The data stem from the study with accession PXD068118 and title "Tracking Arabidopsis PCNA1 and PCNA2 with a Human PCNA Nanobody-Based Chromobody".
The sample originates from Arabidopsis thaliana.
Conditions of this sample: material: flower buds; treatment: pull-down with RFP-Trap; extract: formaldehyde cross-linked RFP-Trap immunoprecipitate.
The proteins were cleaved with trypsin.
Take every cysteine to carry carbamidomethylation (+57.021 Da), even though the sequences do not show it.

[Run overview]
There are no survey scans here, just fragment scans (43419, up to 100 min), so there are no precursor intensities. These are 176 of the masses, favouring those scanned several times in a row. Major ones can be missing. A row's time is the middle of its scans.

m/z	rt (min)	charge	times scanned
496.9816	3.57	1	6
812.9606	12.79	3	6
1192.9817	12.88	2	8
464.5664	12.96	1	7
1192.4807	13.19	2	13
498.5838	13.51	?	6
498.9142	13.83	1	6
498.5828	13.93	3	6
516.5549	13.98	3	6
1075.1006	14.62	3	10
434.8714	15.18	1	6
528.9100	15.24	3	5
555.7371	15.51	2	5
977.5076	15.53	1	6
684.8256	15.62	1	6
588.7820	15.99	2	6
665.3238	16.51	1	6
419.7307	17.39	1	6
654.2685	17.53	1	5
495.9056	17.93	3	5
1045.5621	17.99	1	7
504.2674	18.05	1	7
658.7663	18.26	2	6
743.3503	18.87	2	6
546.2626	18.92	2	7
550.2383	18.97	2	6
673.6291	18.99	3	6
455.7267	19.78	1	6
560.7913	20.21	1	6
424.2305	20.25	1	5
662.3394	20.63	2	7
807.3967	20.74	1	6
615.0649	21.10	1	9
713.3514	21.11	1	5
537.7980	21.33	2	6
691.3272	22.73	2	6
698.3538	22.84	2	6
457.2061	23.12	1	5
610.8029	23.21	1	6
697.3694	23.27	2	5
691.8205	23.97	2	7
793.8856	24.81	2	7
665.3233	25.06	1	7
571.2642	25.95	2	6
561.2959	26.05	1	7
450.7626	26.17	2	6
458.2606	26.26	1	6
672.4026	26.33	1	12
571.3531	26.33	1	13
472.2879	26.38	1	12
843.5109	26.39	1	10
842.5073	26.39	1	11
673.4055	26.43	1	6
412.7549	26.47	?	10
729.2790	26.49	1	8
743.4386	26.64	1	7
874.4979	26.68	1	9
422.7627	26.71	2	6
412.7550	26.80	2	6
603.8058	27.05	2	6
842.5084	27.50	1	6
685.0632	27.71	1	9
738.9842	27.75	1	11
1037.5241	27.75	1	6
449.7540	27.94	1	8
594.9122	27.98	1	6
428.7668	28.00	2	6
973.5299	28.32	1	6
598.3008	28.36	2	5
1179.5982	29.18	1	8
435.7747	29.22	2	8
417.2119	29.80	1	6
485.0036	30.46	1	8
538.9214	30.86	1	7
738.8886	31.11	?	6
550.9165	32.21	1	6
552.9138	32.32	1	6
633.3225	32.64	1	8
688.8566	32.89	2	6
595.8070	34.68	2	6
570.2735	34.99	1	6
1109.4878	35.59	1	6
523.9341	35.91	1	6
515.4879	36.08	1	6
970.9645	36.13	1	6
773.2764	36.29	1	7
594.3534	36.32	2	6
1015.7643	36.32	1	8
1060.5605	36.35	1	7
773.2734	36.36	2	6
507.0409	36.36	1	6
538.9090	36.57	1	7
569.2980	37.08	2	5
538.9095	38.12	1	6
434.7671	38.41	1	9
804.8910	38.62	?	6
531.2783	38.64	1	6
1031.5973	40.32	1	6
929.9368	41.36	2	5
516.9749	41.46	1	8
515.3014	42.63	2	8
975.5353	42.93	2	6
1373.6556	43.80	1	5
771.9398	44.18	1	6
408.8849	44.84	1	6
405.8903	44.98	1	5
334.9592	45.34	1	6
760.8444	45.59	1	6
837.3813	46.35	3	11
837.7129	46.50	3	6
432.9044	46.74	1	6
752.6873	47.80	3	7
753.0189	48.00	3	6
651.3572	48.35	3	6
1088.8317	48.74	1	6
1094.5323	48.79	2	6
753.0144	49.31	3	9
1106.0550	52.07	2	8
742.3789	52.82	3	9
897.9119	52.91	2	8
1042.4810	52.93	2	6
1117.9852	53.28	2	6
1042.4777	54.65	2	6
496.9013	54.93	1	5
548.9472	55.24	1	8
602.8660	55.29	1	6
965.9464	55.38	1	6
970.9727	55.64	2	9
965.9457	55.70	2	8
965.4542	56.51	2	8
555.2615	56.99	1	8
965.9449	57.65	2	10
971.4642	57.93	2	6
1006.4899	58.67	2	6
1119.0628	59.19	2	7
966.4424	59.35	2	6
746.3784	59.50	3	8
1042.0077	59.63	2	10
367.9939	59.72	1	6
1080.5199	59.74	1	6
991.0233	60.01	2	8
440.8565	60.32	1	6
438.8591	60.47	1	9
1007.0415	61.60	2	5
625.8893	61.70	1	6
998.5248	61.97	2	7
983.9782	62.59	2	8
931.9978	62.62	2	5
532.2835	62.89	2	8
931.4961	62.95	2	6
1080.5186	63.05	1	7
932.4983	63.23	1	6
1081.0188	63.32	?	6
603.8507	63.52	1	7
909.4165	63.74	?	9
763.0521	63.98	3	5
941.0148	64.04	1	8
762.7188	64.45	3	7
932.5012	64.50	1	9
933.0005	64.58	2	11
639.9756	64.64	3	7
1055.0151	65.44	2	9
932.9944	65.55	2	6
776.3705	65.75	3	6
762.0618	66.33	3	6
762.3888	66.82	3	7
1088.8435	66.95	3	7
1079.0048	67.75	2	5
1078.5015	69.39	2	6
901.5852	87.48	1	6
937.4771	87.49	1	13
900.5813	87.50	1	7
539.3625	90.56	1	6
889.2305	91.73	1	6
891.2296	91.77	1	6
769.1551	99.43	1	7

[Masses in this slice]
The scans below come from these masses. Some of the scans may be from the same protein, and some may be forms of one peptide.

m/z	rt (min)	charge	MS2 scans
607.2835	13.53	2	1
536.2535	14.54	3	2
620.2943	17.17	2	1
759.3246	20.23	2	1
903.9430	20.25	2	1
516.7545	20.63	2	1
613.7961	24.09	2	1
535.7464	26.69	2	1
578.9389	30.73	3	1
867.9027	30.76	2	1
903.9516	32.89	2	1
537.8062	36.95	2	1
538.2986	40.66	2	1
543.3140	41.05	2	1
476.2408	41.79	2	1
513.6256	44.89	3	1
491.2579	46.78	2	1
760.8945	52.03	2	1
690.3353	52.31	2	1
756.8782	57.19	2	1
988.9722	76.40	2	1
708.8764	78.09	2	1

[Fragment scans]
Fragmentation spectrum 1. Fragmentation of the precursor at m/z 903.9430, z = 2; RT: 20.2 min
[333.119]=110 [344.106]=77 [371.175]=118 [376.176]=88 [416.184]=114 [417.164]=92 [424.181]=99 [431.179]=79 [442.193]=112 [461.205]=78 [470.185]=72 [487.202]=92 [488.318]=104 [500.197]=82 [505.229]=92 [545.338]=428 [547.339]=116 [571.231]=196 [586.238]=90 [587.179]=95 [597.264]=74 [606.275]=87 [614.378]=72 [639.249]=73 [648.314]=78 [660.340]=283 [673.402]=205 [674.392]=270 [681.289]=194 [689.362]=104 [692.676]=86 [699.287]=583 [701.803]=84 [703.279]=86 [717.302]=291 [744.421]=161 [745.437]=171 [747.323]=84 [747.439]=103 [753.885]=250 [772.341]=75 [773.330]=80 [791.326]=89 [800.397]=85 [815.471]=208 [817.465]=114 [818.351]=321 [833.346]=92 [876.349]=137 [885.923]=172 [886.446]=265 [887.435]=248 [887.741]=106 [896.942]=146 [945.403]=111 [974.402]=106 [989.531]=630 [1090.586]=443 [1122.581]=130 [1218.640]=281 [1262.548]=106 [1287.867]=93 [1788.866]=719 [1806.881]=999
Best hit: ATEEGTQTSSAAQGLTVR
ID confidence: 0.99
Other candidates: none
Assignments:
  417.164 int. TEEG
  431.179 b4
  470.185 b5-H2O
  488.318 y4
  545.338 y5
  571.231 b6-H2O
  660.340 y13++
  673.402 y6
  699.287 b7-H2O
  717.302 b7
  815.471 y8
  818.351 b8
  974.402 b10-H2O
  989.531 y10
  1090.586 y11
  1218.640 y12
  1262.548 b13
  1806.881 prec

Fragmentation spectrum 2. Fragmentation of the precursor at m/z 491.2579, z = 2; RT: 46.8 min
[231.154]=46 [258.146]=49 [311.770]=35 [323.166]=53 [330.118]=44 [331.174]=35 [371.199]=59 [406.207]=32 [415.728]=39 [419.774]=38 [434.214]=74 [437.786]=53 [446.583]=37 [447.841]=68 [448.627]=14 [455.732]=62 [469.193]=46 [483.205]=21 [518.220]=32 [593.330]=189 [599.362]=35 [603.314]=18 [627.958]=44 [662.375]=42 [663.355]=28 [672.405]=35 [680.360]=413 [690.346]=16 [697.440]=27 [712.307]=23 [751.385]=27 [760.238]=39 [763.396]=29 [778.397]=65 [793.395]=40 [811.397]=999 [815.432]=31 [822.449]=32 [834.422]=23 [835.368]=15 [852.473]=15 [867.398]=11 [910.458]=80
Best hit: AVMSELFGK
ID confidence: 0.99
Other candidates: none
Assignments:
  406.207 y7++
  455.732 y8++
  518.220 b5
  593.330 y5
  680.360 y6
  793.395 y7-H2O
  811.397 y7
  910.458 y8

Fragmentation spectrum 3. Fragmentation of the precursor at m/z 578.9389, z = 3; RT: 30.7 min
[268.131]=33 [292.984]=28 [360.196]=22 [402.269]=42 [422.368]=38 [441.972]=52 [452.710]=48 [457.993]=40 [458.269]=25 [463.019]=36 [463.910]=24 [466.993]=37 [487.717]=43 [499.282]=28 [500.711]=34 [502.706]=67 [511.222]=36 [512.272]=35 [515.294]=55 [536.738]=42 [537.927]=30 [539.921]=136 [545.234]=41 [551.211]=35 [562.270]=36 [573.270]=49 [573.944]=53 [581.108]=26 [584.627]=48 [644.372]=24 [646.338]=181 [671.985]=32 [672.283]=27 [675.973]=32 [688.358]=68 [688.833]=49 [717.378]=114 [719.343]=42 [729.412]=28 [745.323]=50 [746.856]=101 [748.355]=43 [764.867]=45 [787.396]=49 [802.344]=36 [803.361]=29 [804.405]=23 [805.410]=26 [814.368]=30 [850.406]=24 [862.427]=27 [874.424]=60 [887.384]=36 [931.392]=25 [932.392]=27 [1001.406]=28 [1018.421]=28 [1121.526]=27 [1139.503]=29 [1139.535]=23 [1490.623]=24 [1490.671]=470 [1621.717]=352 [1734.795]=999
Best hit: LMDVHGDYSAEDVGVK
ID confidence: 0.99
Other candidates: none
Assignments:
  402.269 y4
  499.282 y5-H2O
  500.711 b9-H2O++
  545.234 b10++
  646.338 y6
  717.378 y7
  745.323 b14++
  802.344 y15-H2O++
  804.405 y8
  931.392 b8
  932.392 b8 M+1
  1018.421 b9
  1490.671 y14
  1621.717 y15
  1734.795 prec

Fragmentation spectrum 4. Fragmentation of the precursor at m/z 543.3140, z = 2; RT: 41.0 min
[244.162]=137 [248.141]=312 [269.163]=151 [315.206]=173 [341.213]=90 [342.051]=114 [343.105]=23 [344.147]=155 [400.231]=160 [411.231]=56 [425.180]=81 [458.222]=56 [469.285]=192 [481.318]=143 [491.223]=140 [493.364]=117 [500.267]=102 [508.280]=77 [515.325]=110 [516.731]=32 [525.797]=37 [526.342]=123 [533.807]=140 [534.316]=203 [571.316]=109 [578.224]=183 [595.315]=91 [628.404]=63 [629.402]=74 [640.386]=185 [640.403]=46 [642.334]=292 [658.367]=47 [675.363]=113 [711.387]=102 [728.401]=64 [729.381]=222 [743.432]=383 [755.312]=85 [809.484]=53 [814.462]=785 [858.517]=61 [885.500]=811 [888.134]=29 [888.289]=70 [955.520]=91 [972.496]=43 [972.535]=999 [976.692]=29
Best hit: ISAADLSLAPK
ID confidence: 0.99
Other candidates: none
Assignments:
  244.162 y2
  315.206 y3
  458.222 b5
  515.325 y5
  534.316 prec-H2O++
  571.316 b6
  628.404 y6
  743.432 y7
  814.462 y8
  885.500 y9
  955.520 y10-NH3
  972.535 y10

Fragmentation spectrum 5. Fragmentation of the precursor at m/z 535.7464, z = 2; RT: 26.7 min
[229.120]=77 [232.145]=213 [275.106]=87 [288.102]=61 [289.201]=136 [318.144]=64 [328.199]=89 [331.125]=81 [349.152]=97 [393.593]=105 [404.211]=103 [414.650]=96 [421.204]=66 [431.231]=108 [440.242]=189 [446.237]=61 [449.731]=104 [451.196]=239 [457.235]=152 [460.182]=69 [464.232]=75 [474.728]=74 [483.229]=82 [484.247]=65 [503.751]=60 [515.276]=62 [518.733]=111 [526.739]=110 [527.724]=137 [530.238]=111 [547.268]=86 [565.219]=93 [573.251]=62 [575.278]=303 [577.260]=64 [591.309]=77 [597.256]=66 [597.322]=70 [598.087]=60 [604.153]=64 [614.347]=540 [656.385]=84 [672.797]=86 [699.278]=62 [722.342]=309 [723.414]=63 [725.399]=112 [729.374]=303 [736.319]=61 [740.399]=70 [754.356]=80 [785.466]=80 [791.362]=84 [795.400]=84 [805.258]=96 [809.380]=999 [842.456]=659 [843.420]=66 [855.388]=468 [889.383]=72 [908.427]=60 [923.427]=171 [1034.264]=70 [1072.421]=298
Best hit: FNSFEVN[+0.9840]GR
ID confidence: 0.98
Other candidates: none
Assignments:
  232.145 y2
  349.152 b3
  446.237 y4
  526.739 prec-H2O++
  575.278 y5
  722.342 y6
  791.362 y7-H2O
  809.380 y7
  923.427 y8

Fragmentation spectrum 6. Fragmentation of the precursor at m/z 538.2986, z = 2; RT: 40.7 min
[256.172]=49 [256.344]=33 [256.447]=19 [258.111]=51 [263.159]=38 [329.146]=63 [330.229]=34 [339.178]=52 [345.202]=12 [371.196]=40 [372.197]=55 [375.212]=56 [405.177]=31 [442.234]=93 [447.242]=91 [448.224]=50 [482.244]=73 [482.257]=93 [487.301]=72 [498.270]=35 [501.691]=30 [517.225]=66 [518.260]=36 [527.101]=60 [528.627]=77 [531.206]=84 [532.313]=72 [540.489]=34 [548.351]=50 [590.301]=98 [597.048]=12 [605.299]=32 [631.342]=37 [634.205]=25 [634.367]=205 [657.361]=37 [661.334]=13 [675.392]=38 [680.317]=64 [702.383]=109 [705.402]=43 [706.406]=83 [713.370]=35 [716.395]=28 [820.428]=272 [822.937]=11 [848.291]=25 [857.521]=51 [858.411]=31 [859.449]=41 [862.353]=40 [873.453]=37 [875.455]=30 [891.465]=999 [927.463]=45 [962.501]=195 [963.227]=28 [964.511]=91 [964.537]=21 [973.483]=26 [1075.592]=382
Best hit: LAAN[+0.9840]AFLAQR
ID confidence: 0.99
Other candidates: none
Assignments:
  329.146 int. AAN[+0.9840]A
  371.196 b4
  405.177 int. AN[+0.9840]AF
  442.234 b5
  487.301 y4
  634.367 y5
  702.383 b7
  705.402 y6
  820.428 y7
  891.465 y8
  962.501 y9
  1075.592 prec

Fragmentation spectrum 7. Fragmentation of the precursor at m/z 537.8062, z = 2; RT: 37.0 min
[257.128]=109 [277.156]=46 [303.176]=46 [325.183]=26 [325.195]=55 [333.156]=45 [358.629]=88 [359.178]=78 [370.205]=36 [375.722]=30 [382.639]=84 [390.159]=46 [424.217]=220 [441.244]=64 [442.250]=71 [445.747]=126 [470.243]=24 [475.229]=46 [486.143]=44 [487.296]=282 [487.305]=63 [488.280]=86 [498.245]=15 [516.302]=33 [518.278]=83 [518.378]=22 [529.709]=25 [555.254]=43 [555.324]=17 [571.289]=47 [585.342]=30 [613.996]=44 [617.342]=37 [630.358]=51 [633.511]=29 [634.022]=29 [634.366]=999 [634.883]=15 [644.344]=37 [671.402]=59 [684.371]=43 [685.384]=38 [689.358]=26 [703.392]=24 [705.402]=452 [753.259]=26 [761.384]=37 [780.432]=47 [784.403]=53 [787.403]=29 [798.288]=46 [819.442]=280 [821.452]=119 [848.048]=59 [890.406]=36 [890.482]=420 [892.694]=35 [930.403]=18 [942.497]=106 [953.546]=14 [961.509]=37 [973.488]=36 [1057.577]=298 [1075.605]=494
Compared with scan 6, this peptide measures about 0.98 Da lighter. The peaks in common include that scan's y4, y5 and y6. Moved by the same mass: that scan's b4 to 370.205, b5 to 441.244, y7 to 819.442, y8 to 890.482, y9 to 961.509.
Best hit: LAANAFLAQR
ID confidence: 0.99
Other candidates: none
Assignments:
  303.176 y2
  333.156 int. NAF
  370.205 b4
  424.217 b5-NH3
  441.244 b5
  445.747 y8++
  487.296 y4
  571.289 b6-NH3
  617.342 y5-NH3
  634.366 y5
  684.371 b7-NH3
  705.402 y6
  819.442 y7
  890.482 y8
  961.509 y9

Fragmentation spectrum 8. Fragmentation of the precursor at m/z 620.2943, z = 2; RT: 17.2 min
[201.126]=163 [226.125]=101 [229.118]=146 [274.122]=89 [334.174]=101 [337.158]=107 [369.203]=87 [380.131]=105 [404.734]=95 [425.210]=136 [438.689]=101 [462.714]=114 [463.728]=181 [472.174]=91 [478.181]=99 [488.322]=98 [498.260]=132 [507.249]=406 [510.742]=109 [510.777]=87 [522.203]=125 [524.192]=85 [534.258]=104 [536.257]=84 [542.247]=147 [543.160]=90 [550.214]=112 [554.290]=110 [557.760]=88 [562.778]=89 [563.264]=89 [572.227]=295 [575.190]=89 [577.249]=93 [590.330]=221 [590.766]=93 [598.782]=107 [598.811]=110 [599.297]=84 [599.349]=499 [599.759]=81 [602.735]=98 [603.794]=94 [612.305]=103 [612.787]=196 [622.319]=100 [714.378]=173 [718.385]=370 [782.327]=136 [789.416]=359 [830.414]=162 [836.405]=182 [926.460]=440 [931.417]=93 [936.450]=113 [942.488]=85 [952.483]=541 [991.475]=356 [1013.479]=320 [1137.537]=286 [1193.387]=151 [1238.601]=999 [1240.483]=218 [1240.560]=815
Best hit: [+26.0157]-TCYAQSSQIR
ID confidence: 0.40
Other candidates: none
Assignments:
  522.203 b4
  590.330 y5
  718.385 y6
  789.416 y7
  952.483 y8

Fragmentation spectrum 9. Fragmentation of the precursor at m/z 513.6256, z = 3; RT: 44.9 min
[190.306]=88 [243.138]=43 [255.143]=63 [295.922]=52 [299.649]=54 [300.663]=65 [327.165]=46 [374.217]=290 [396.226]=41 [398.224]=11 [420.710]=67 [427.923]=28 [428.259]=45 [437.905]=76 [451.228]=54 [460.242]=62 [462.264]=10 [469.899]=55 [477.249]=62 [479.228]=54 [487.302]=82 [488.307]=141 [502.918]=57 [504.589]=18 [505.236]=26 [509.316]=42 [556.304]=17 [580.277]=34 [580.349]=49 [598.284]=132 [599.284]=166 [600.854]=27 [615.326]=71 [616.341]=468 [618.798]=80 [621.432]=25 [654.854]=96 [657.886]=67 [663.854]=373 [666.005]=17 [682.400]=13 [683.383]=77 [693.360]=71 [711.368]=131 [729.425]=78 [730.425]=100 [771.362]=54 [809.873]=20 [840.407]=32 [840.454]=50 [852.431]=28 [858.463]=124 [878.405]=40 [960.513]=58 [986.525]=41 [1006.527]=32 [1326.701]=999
Best hit: IVPGAAATEIELAQR
ID confidence: 0.99
Other candidates: none
Assignments:
  374.217 y3
  487.302 y4
  509.316 b6
  580.349 b7
  615.326 y12++
  616.341 y5
  654.854 y13-H2O++
  663.854 y13++
  729.425 y6
  840.454 y7-H2O
  858.463 y7
  1326.701 y13

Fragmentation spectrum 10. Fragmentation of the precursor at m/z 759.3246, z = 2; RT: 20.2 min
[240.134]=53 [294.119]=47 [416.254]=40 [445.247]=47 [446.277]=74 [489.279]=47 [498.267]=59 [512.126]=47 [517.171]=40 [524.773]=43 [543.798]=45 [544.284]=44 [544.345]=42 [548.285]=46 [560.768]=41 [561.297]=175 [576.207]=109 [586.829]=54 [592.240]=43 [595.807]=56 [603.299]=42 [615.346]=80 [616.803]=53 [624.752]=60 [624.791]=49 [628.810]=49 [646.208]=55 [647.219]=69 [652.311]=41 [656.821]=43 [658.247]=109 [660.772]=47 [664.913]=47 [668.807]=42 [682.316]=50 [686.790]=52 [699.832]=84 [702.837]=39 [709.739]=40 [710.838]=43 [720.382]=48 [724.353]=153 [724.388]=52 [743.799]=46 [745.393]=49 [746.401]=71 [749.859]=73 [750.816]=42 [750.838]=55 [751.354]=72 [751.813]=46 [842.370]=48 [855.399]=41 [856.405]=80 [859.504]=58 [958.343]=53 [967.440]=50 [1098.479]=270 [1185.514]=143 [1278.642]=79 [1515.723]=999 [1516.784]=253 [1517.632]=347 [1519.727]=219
Best hit: SGGMSNEMYN[+0.9840]TVAR
ID confidence: 0.90
Other candidates: none
Assignments:
  446.277 y4
  517.171 b6-NH3
  561.297 y5
  646.208 b7-NH3
  724.353 y6
  750.816 prec-NH3++
  855.399 y7
  1098.479 y9
  1185.514 y10
  1517.632 prec

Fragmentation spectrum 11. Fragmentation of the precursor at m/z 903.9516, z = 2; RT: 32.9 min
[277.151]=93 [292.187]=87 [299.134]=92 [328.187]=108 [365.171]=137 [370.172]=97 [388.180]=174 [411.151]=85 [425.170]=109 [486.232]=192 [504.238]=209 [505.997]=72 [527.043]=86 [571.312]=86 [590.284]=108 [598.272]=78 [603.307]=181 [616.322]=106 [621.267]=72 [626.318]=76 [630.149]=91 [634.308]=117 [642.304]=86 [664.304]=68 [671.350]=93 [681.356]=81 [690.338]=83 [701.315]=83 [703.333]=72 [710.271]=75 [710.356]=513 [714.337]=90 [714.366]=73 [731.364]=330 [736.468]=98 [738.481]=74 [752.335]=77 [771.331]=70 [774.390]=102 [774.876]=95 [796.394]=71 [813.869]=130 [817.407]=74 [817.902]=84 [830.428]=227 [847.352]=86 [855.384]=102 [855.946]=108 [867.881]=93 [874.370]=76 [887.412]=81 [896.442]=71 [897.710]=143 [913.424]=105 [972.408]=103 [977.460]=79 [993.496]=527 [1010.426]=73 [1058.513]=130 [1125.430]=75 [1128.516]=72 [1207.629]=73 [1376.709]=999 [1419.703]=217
Best hit: ATSQPDTIYVQVGDANK
ID confidence: 0.99
Other candidates: none
Assignments:
  277.151 int. IY
  370.172 b4-H2O
  388.180 b4
  486.232 y5-H2O
  504.238 y5
  603.307 y6
  701.315 b7
  710.356 y13++
  714.337 y7-NH3
  731.364 y7
  774.390 y14++
  817.902 y15++
  830.428 y8
  977.460 b9
  993.496 y9
  1058.513 b10-H2O
  1207.629 y11
  1419.703 y13

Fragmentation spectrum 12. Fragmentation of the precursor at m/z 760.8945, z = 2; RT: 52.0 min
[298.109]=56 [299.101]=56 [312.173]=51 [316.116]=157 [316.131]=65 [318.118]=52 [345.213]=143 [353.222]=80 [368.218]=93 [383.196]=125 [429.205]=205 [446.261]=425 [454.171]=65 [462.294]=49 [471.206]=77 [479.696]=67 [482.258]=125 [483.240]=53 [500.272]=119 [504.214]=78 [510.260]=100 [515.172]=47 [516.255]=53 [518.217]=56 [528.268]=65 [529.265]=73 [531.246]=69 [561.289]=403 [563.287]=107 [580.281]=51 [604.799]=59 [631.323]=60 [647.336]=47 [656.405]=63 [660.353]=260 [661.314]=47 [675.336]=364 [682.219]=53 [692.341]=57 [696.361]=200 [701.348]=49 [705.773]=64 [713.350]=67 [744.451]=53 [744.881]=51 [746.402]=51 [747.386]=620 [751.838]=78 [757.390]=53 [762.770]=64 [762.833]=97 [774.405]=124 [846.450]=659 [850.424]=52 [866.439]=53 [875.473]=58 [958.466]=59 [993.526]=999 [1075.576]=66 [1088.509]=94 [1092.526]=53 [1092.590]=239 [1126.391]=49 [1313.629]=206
Best hit: EADIVFVSVN[+0.9840]TPTK
ID confidence: 0.99
Other candidates: none
Assignments:
  298.109 b3-H2O
  316.116 b3
  345.213 y3
  429.205 b4
  446.261 y4
  500.272 a5
  510.260 b5-H2O
  528.268 b5
  561.289 y5
  647.336 a6
  660.353 y6
  675.336 b6
  696.361 y13++
  747.386 y7
  774.405 b7
  846.450 y8
  993.526 y9
  1075.576 y10-NH3
  1092.590 y10

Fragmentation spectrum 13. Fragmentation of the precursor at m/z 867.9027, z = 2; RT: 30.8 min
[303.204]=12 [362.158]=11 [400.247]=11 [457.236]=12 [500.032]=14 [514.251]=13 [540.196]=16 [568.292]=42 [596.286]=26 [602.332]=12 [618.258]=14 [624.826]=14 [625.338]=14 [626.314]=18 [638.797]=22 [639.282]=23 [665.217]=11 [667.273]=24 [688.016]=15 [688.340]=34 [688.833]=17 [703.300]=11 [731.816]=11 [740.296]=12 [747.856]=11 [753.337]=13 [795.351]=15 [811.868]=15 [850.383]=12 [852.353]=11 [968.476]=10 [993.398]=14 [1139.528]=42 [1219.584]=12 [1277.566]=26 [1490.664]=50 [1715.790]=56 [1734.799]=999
Best hit: LMDVHGDYSAEDVGVK
ID confidence: 0.90
Other candidates: none
Assignments:
  303.204 y3
  568.292 a5
  596.286 b5
  638.797 y12++
  667.273 b12++
  688.340 y13++
  1139.528 y11
  1490.664 y14
  1734.799 prec

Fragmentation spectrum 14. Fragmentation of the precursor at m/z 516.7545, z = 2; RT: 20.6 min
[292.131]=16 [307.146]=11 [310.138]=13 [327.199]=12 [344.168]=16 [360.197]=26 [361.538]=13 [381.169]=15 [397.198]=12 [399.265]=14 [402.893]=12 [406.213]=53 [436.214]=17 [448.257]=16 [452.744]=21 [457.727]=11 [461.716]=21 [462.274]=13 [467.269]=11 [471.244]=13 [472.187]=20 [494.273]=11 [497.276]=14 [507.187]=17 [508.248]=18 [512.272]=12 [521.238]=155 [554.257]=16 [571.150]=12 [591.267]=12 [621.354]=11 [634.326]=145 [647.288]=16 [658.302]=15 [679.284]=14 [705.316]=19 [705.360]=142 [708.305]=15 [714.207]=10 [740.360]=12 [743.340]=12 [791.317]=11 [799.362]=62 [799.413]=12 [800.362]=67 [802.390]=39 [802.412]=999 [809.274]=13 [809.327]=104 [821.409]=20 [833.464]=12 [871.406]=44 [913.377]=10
Best hit: ETPAIDVCK
ID confidence: 0.99
Other candidates: none
Assignments:
  307.146 y2
  310.138 b3-H2O
  406.213 y3
  508.248 prec-NH3++
  512.272 b5
  521.238 y4
  634.326 y5
  705.360 y6
  802.412 y7

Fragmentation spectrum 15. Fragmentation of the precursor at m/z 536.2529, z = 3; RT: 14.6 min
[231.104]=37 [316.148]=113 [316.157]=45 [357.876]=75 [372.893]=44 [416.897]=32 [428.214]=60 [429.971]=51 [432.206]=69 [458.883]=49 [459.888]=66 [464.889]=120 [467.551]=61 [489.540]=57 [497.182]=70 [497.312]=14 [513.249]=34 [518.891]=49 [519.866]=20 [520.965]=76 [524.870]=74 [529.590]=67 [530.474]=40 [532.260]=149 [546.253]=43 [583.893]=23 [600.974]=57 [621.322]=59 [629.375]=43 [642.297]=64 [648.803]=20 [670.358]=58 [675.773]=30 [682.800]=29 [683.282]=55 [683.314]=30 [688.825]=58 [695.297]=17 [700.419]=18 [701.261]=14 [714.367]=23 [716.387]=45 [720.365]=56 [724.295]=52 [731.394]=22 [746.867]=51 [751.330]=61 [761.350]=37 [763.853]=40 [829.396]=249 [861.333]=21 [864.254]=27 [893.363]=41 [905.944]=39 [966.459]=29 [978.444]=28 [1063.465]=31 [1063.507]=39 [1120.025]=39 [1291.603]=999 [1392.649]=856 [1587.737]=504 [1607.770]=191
Best hit: DVTPMPHN[+0.9840]GCRPPK
ID confidence: 0.98
Other candidates: none
Assignments:
  316.148 b3
  464.889 y12+++
  497.312 y4
  532.260 y9++
  714.367 y6
  829.396 y7
  966.459 y8
  1063.507 y9
  1291.603 y11
  1392.649 y12

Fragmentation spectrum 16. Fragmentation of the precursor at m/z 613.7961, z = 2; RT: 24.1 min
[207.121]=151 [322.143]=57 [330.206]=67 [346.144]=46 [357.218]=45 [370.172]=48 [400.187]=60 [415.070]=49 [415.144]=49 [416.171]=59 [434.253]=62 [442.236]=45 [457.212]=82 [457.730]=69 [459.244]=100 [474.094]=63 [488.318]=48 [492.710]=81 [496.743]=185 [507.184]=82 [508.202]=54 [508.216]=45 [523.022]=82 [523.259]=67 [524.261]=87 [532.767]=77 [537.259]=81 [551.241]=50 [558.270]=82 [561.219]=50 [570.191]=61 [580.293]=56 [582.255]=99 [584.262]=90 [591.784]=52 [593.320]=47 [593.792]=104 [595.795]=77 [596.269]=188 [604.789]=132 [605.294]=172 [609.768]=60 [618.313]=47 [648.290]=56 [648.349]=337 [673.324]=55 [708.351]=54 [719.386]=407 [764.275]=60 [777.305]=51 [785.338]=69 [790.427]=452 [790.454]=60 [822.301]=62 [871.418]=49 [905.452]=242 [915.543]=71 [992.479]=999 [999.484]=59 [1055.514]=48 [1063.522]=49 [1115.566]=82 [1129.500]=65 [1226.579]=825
Best hit: YASDAACTVLR
ID confidence: 0.99
Other candidates: none
Assignments:
  322.143 b3
  488.318 y4
  496.743 y9++
  508.202 b5
  523.259 y10-H2O++
  604.789 prec-H2O++
  605.294 prec-H2O++ M+1
  648.349 y5
  719.386 y6
  790.427 y7
  822.301 b8-H2O
  905.452 y8
  992.479 y9
  1063.522 y10
  1226.579 prec

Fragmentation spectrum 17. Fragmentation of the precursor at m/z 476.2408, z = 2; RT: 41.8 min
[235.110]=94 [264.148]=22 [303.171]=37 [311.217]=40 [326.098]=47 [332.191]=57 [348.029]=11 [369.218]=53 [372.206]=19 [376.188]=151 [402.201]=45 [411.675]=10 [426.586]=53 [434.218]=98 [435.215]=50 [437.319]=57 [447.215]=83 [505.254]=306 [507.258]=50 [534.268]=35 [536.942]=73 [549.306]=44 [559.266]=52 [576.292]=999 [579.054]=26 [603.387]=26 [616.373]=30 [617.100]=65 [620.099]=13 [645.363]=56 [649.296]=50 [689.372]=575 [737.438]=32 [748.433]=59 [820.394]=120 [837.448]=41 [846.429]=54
Best hit: DFLAAMQR
ID confidence: 0.99
Other candidates: none
Assignments:
  235.110 a2
  376.188 b3
  434.218 y3
  447.215 b4
  505.254 y4
  559.266 y5-NH3
  576.292 y5
  649.296 b6
  689.372 y6

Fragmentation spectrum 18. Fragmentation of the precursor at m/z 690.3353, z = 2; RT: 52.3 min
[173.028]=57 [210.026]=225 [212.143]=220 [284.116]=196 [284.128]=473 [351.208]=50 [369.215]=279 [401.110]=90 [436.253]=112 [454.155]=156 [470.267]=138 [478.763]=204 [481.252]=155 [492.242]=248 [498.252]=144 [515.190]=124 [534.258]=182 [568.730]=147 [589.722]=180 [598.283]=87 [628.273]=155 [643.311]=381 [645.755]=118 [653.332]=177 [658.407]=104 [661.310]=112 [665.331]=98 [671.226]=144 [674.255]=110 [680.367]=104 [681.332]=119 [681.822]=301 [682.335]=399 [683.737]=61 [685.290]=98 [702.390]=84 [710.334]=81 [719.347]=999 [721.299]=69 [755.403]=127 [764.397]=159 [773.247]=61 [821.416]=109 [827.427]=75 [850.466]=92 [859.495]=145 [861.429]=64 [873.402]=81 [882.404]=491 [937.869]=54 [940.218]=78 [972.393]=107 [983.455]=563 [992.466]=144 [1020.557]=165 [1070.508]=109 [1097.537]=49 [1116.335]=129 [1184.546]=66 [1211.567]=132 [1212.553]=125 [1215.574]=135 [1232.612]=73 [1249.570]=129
Best hit: [+26.0157]-AADLTYWESAAR
ID confidence: 0.40
Other candidates: none
Assignments:
  284.128 b3
  492.242 y8++
  498.252 b5
  643.311 b6-H2O
  661.310 b6
  681.332 prec-H2O++
  681.822 prec-NH3++
  719.347 y6
  882.404 y7
  983.455 y8
  1211.567 y10

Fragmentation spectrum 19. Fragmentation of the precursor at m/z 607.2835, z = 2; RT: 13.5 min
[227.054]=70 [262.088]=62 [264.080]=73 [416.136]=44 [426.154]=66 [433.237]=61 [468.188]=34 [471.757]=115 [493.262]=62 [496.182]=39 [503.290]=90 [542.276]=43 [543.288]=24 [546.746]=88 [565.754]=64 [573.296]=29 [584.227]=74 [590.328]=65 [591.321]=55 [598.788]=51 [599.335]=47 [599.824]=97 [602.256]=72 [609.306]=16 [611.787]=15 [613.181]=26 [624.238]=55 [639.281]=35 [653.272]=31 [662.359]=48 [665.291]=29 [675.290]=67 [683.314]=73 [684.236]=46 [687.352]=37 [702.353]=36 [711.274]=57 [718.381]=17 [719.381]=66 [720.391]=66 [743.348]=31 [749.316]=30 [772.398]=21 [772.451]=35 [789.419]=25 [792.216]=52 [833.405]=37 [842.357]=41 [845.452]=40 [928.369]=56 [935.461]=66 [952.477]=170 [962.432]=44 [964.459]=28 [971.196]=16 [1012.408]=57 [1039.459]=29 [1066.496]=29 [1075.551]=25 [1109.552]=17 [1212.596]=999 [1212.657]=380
Best hit: TCYAQSSQIR
ID confidence: 0.99
Other candidates: none
Assignments:
  262.088 b2
  468.188 a4
  496.182 b4
  503.290 y4
  573.296 y5-NH3
  590.328 y5
  624.238 b5
  711.274 b6
  718.381 y6
  772.398 y7-NH3
  789.419 y7
  935.461 y8-NH3
  952.477 y8
  1039.459 b9

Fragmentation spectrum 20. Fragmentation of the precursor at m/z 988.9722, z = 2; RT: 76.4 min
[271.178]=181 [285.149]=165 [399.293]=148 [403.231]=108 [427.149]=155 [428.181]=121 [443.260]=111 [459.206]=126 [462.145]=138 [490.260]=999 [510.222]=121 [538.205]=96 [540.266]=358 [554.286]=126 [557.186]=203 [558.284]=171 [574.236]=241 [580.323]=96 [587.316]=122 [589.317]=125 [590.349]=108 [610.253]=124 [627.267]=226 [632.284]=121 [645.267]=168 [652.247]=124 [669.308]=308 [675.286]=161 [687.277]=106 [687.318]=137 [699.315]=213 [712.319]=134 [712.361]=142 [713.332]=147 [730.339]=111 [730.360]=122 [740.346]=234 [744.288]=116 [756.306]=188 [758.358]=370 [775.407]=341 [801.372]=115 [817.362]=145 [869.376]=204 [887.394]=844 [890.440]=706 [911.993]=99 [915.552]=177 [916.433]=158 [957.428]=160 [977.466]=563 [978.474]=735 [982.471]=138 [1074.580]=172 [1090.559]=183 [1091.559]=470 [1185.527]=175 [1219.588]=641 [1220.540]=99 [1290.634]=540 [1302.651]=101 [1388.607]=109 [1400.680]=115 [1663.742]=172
Best hit: SLIEDEAELSDWVSDLR
ID confidence: 0.99
Other candidates: none
Assignments:
  271.178 y2-NH3
  403.231 y3
  490.260 y4
  540.266 b5-H2O
  558.284 b5
  669.308 b6-H2O
  687.318 b6
  730.360 a7
  740.346 b7-H2O
  758.358 b7
  775.407 y6
  869.376 b8-H2O
  887.394 b8
  890.440 y7
  977.466 y8
  982.471 b9-H2O
  1090.559 y9
  1219.588 y10
  1290.634 y11
  1388.607 b12
  1663.742 y14

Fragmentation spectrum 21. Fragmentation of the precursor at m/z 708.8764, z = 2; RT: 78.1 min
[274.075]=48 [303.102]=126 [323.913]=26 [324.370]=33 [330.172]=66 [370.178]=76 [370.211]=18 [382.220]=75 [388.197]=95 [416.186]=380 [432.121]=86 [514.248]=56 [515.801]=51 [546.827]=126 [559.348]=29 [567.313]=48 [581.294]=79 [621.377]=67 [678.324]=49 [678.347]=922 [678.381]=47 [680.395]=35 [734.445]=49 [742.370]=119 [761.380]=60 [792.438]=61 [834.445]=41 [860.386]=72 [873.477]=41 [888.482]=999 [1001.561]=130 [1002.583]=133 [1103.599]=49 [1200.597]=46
Best hit: [+42.0106]-MEILPIPAESFK
ID confidence: 0.90
Other candidates: none
Assignments:
  303.102 b2
  416.186 b3
  581.294 y5
  678.347 y6
  888.482 y8
  1001.561 y9

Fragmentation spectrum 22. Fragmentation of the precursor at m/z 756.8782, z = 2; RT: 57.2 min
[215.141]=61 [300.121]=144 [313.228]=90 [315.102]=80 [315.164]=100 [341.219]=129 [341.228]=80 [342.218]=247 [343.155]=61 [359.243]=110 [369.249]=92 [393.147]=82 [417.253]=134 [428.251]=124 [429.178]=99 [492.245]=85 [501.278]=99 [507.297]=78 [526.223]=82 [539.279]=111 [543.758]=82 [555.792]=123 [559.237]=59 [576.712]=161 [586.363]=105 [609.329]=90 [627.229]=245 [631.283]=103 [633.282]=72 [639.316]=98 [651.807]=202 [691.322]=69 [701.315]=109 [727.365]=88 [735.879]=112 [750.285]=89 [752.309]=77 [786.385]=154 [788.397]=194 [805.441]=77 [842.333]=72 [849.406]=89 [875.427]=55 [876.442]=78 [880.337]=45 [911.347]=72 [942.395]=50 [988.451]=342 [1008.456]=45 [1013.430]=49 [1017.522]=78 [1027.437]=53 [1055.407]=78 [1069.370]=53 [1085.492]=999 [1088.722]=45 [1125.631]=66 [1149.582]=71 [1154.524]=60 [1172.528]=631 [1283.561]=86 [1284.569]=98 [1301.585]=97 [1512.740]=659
Best hit: LVQSPN[+0.9840]SFFMDVK
ID confidence: 0.95
Other candidates: none
Assignments:
  300.121 int. SPN[+0.9840]
  313.228 a3
  315.164 int. VQS
  341.219 b3
  428.251 b4
  492.245 y4
  507.297 b5-H2O
  639.316 y5
  691.322 y12-H2O++
  727.365 b7
  786.385 y6
  988.451 y8
  1085.492 y9
  1154.524 y10-H2O
  1172.528 y10
  1283.561 y11-NH3
  1284.569 y11-NH3 M+1
  1512.740 prec

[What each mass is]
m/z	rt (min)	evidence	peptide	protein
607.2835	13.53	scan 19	TCYAQSSQIR	RPS3AA (or a close relative)
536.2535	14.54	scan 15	DVTPMPHN[+0.9840]GCRPPK	rps11
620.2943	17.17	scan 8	[+26.0157]-TCYAQSSQIR (only a guess)	RPS3AA (or a close relative), if the peptide is right
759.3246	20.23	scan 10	SGGMSNEMYN[+0.9840]TVAR	ACLB-2
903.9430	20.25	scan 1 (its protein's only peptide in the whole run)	ATEEGTQTSSAAQGLTVR	Eukaryotic translation initiation factor 3 subunit M (Q9LF21) (rests on one peptide)
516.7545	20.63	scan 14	ETPAIDVCK	UGD3 (or a close relative)
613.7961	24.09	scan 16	YASDAACTVLR	CCT8
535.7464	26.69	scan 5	FNSFEVN[+0.9840]GR	CP31B
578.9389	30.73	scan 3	LMDVHGDYSAEDVGVK	RPS3AA
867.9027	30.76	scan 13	LMDVHGDYSAEDVGVK	RPS3AA
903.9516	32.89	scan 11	ATSQPDTIYVQVGDANK	At4g02290
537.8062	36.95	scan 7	LAANAFLAQR	UGD3 (or a close relative)
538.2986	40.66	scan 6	LAAN[+0.9840]AFLAQR	UGD3 (or a close relative)
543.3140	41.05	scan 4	ISAADLSLAPK	Valyl-tRNA synthetase (A0A7G2F850)
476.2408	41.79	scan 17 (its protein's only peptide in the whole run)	DFLAAMQR	RPL4 (rests on one peptide)
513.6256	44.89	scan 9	IVPGAAATEIELAQR	CCT8
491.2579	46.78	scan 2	AVMSELFGK	Pyruvate dehydrogenase E1 component subunit alpha (A0A7G2DRX4)
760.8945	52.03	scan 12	EADIVFVSVN[+0.9840]TPTK	UGD3 (or a close relative)
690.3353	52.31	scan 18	[+26.0157]-AADLTYWESAAR (only a guess)	UGD3 (or a close relative), if the peptide is right
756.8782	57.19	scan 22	LVQSPN[+0.9840]SFFMDVK	RPS27A (or a close relative)
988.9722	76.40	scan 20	SLIEDEAELSDWVSDLR	RH26
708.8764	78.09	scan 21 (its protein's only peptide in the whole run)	[+42.0106]-MEILPIPAESFK	PROC1 (rests on one peptide)

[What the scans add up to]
- Scans 3, 13 and 19: 2 peptides of Small ribosomal subunit protein eS1z (RPS3AA, Q9CAV0). These scans cover residues 153-162 and 228-243 of its 262 residues. 1 of the peptides could also come from a close relative. Scan 8 may belong here too.
- Scans 6, 7, 12 and 14: 3 peptides of UDP-glucose 6-dehydrogenase 3 (UGD3, Q9LF33). These scans cover residues 78-91, 217-226 and 343-351 of its 480 residues. Each could also come from a close relative. Scan 18 may belong here too.
- Scans 9 and 16: 2 peptides of T-complex protein 1 subunit theta (CCT8, Q94K05). These scans cover residues 411-425 and 511-521 of its 549 residues.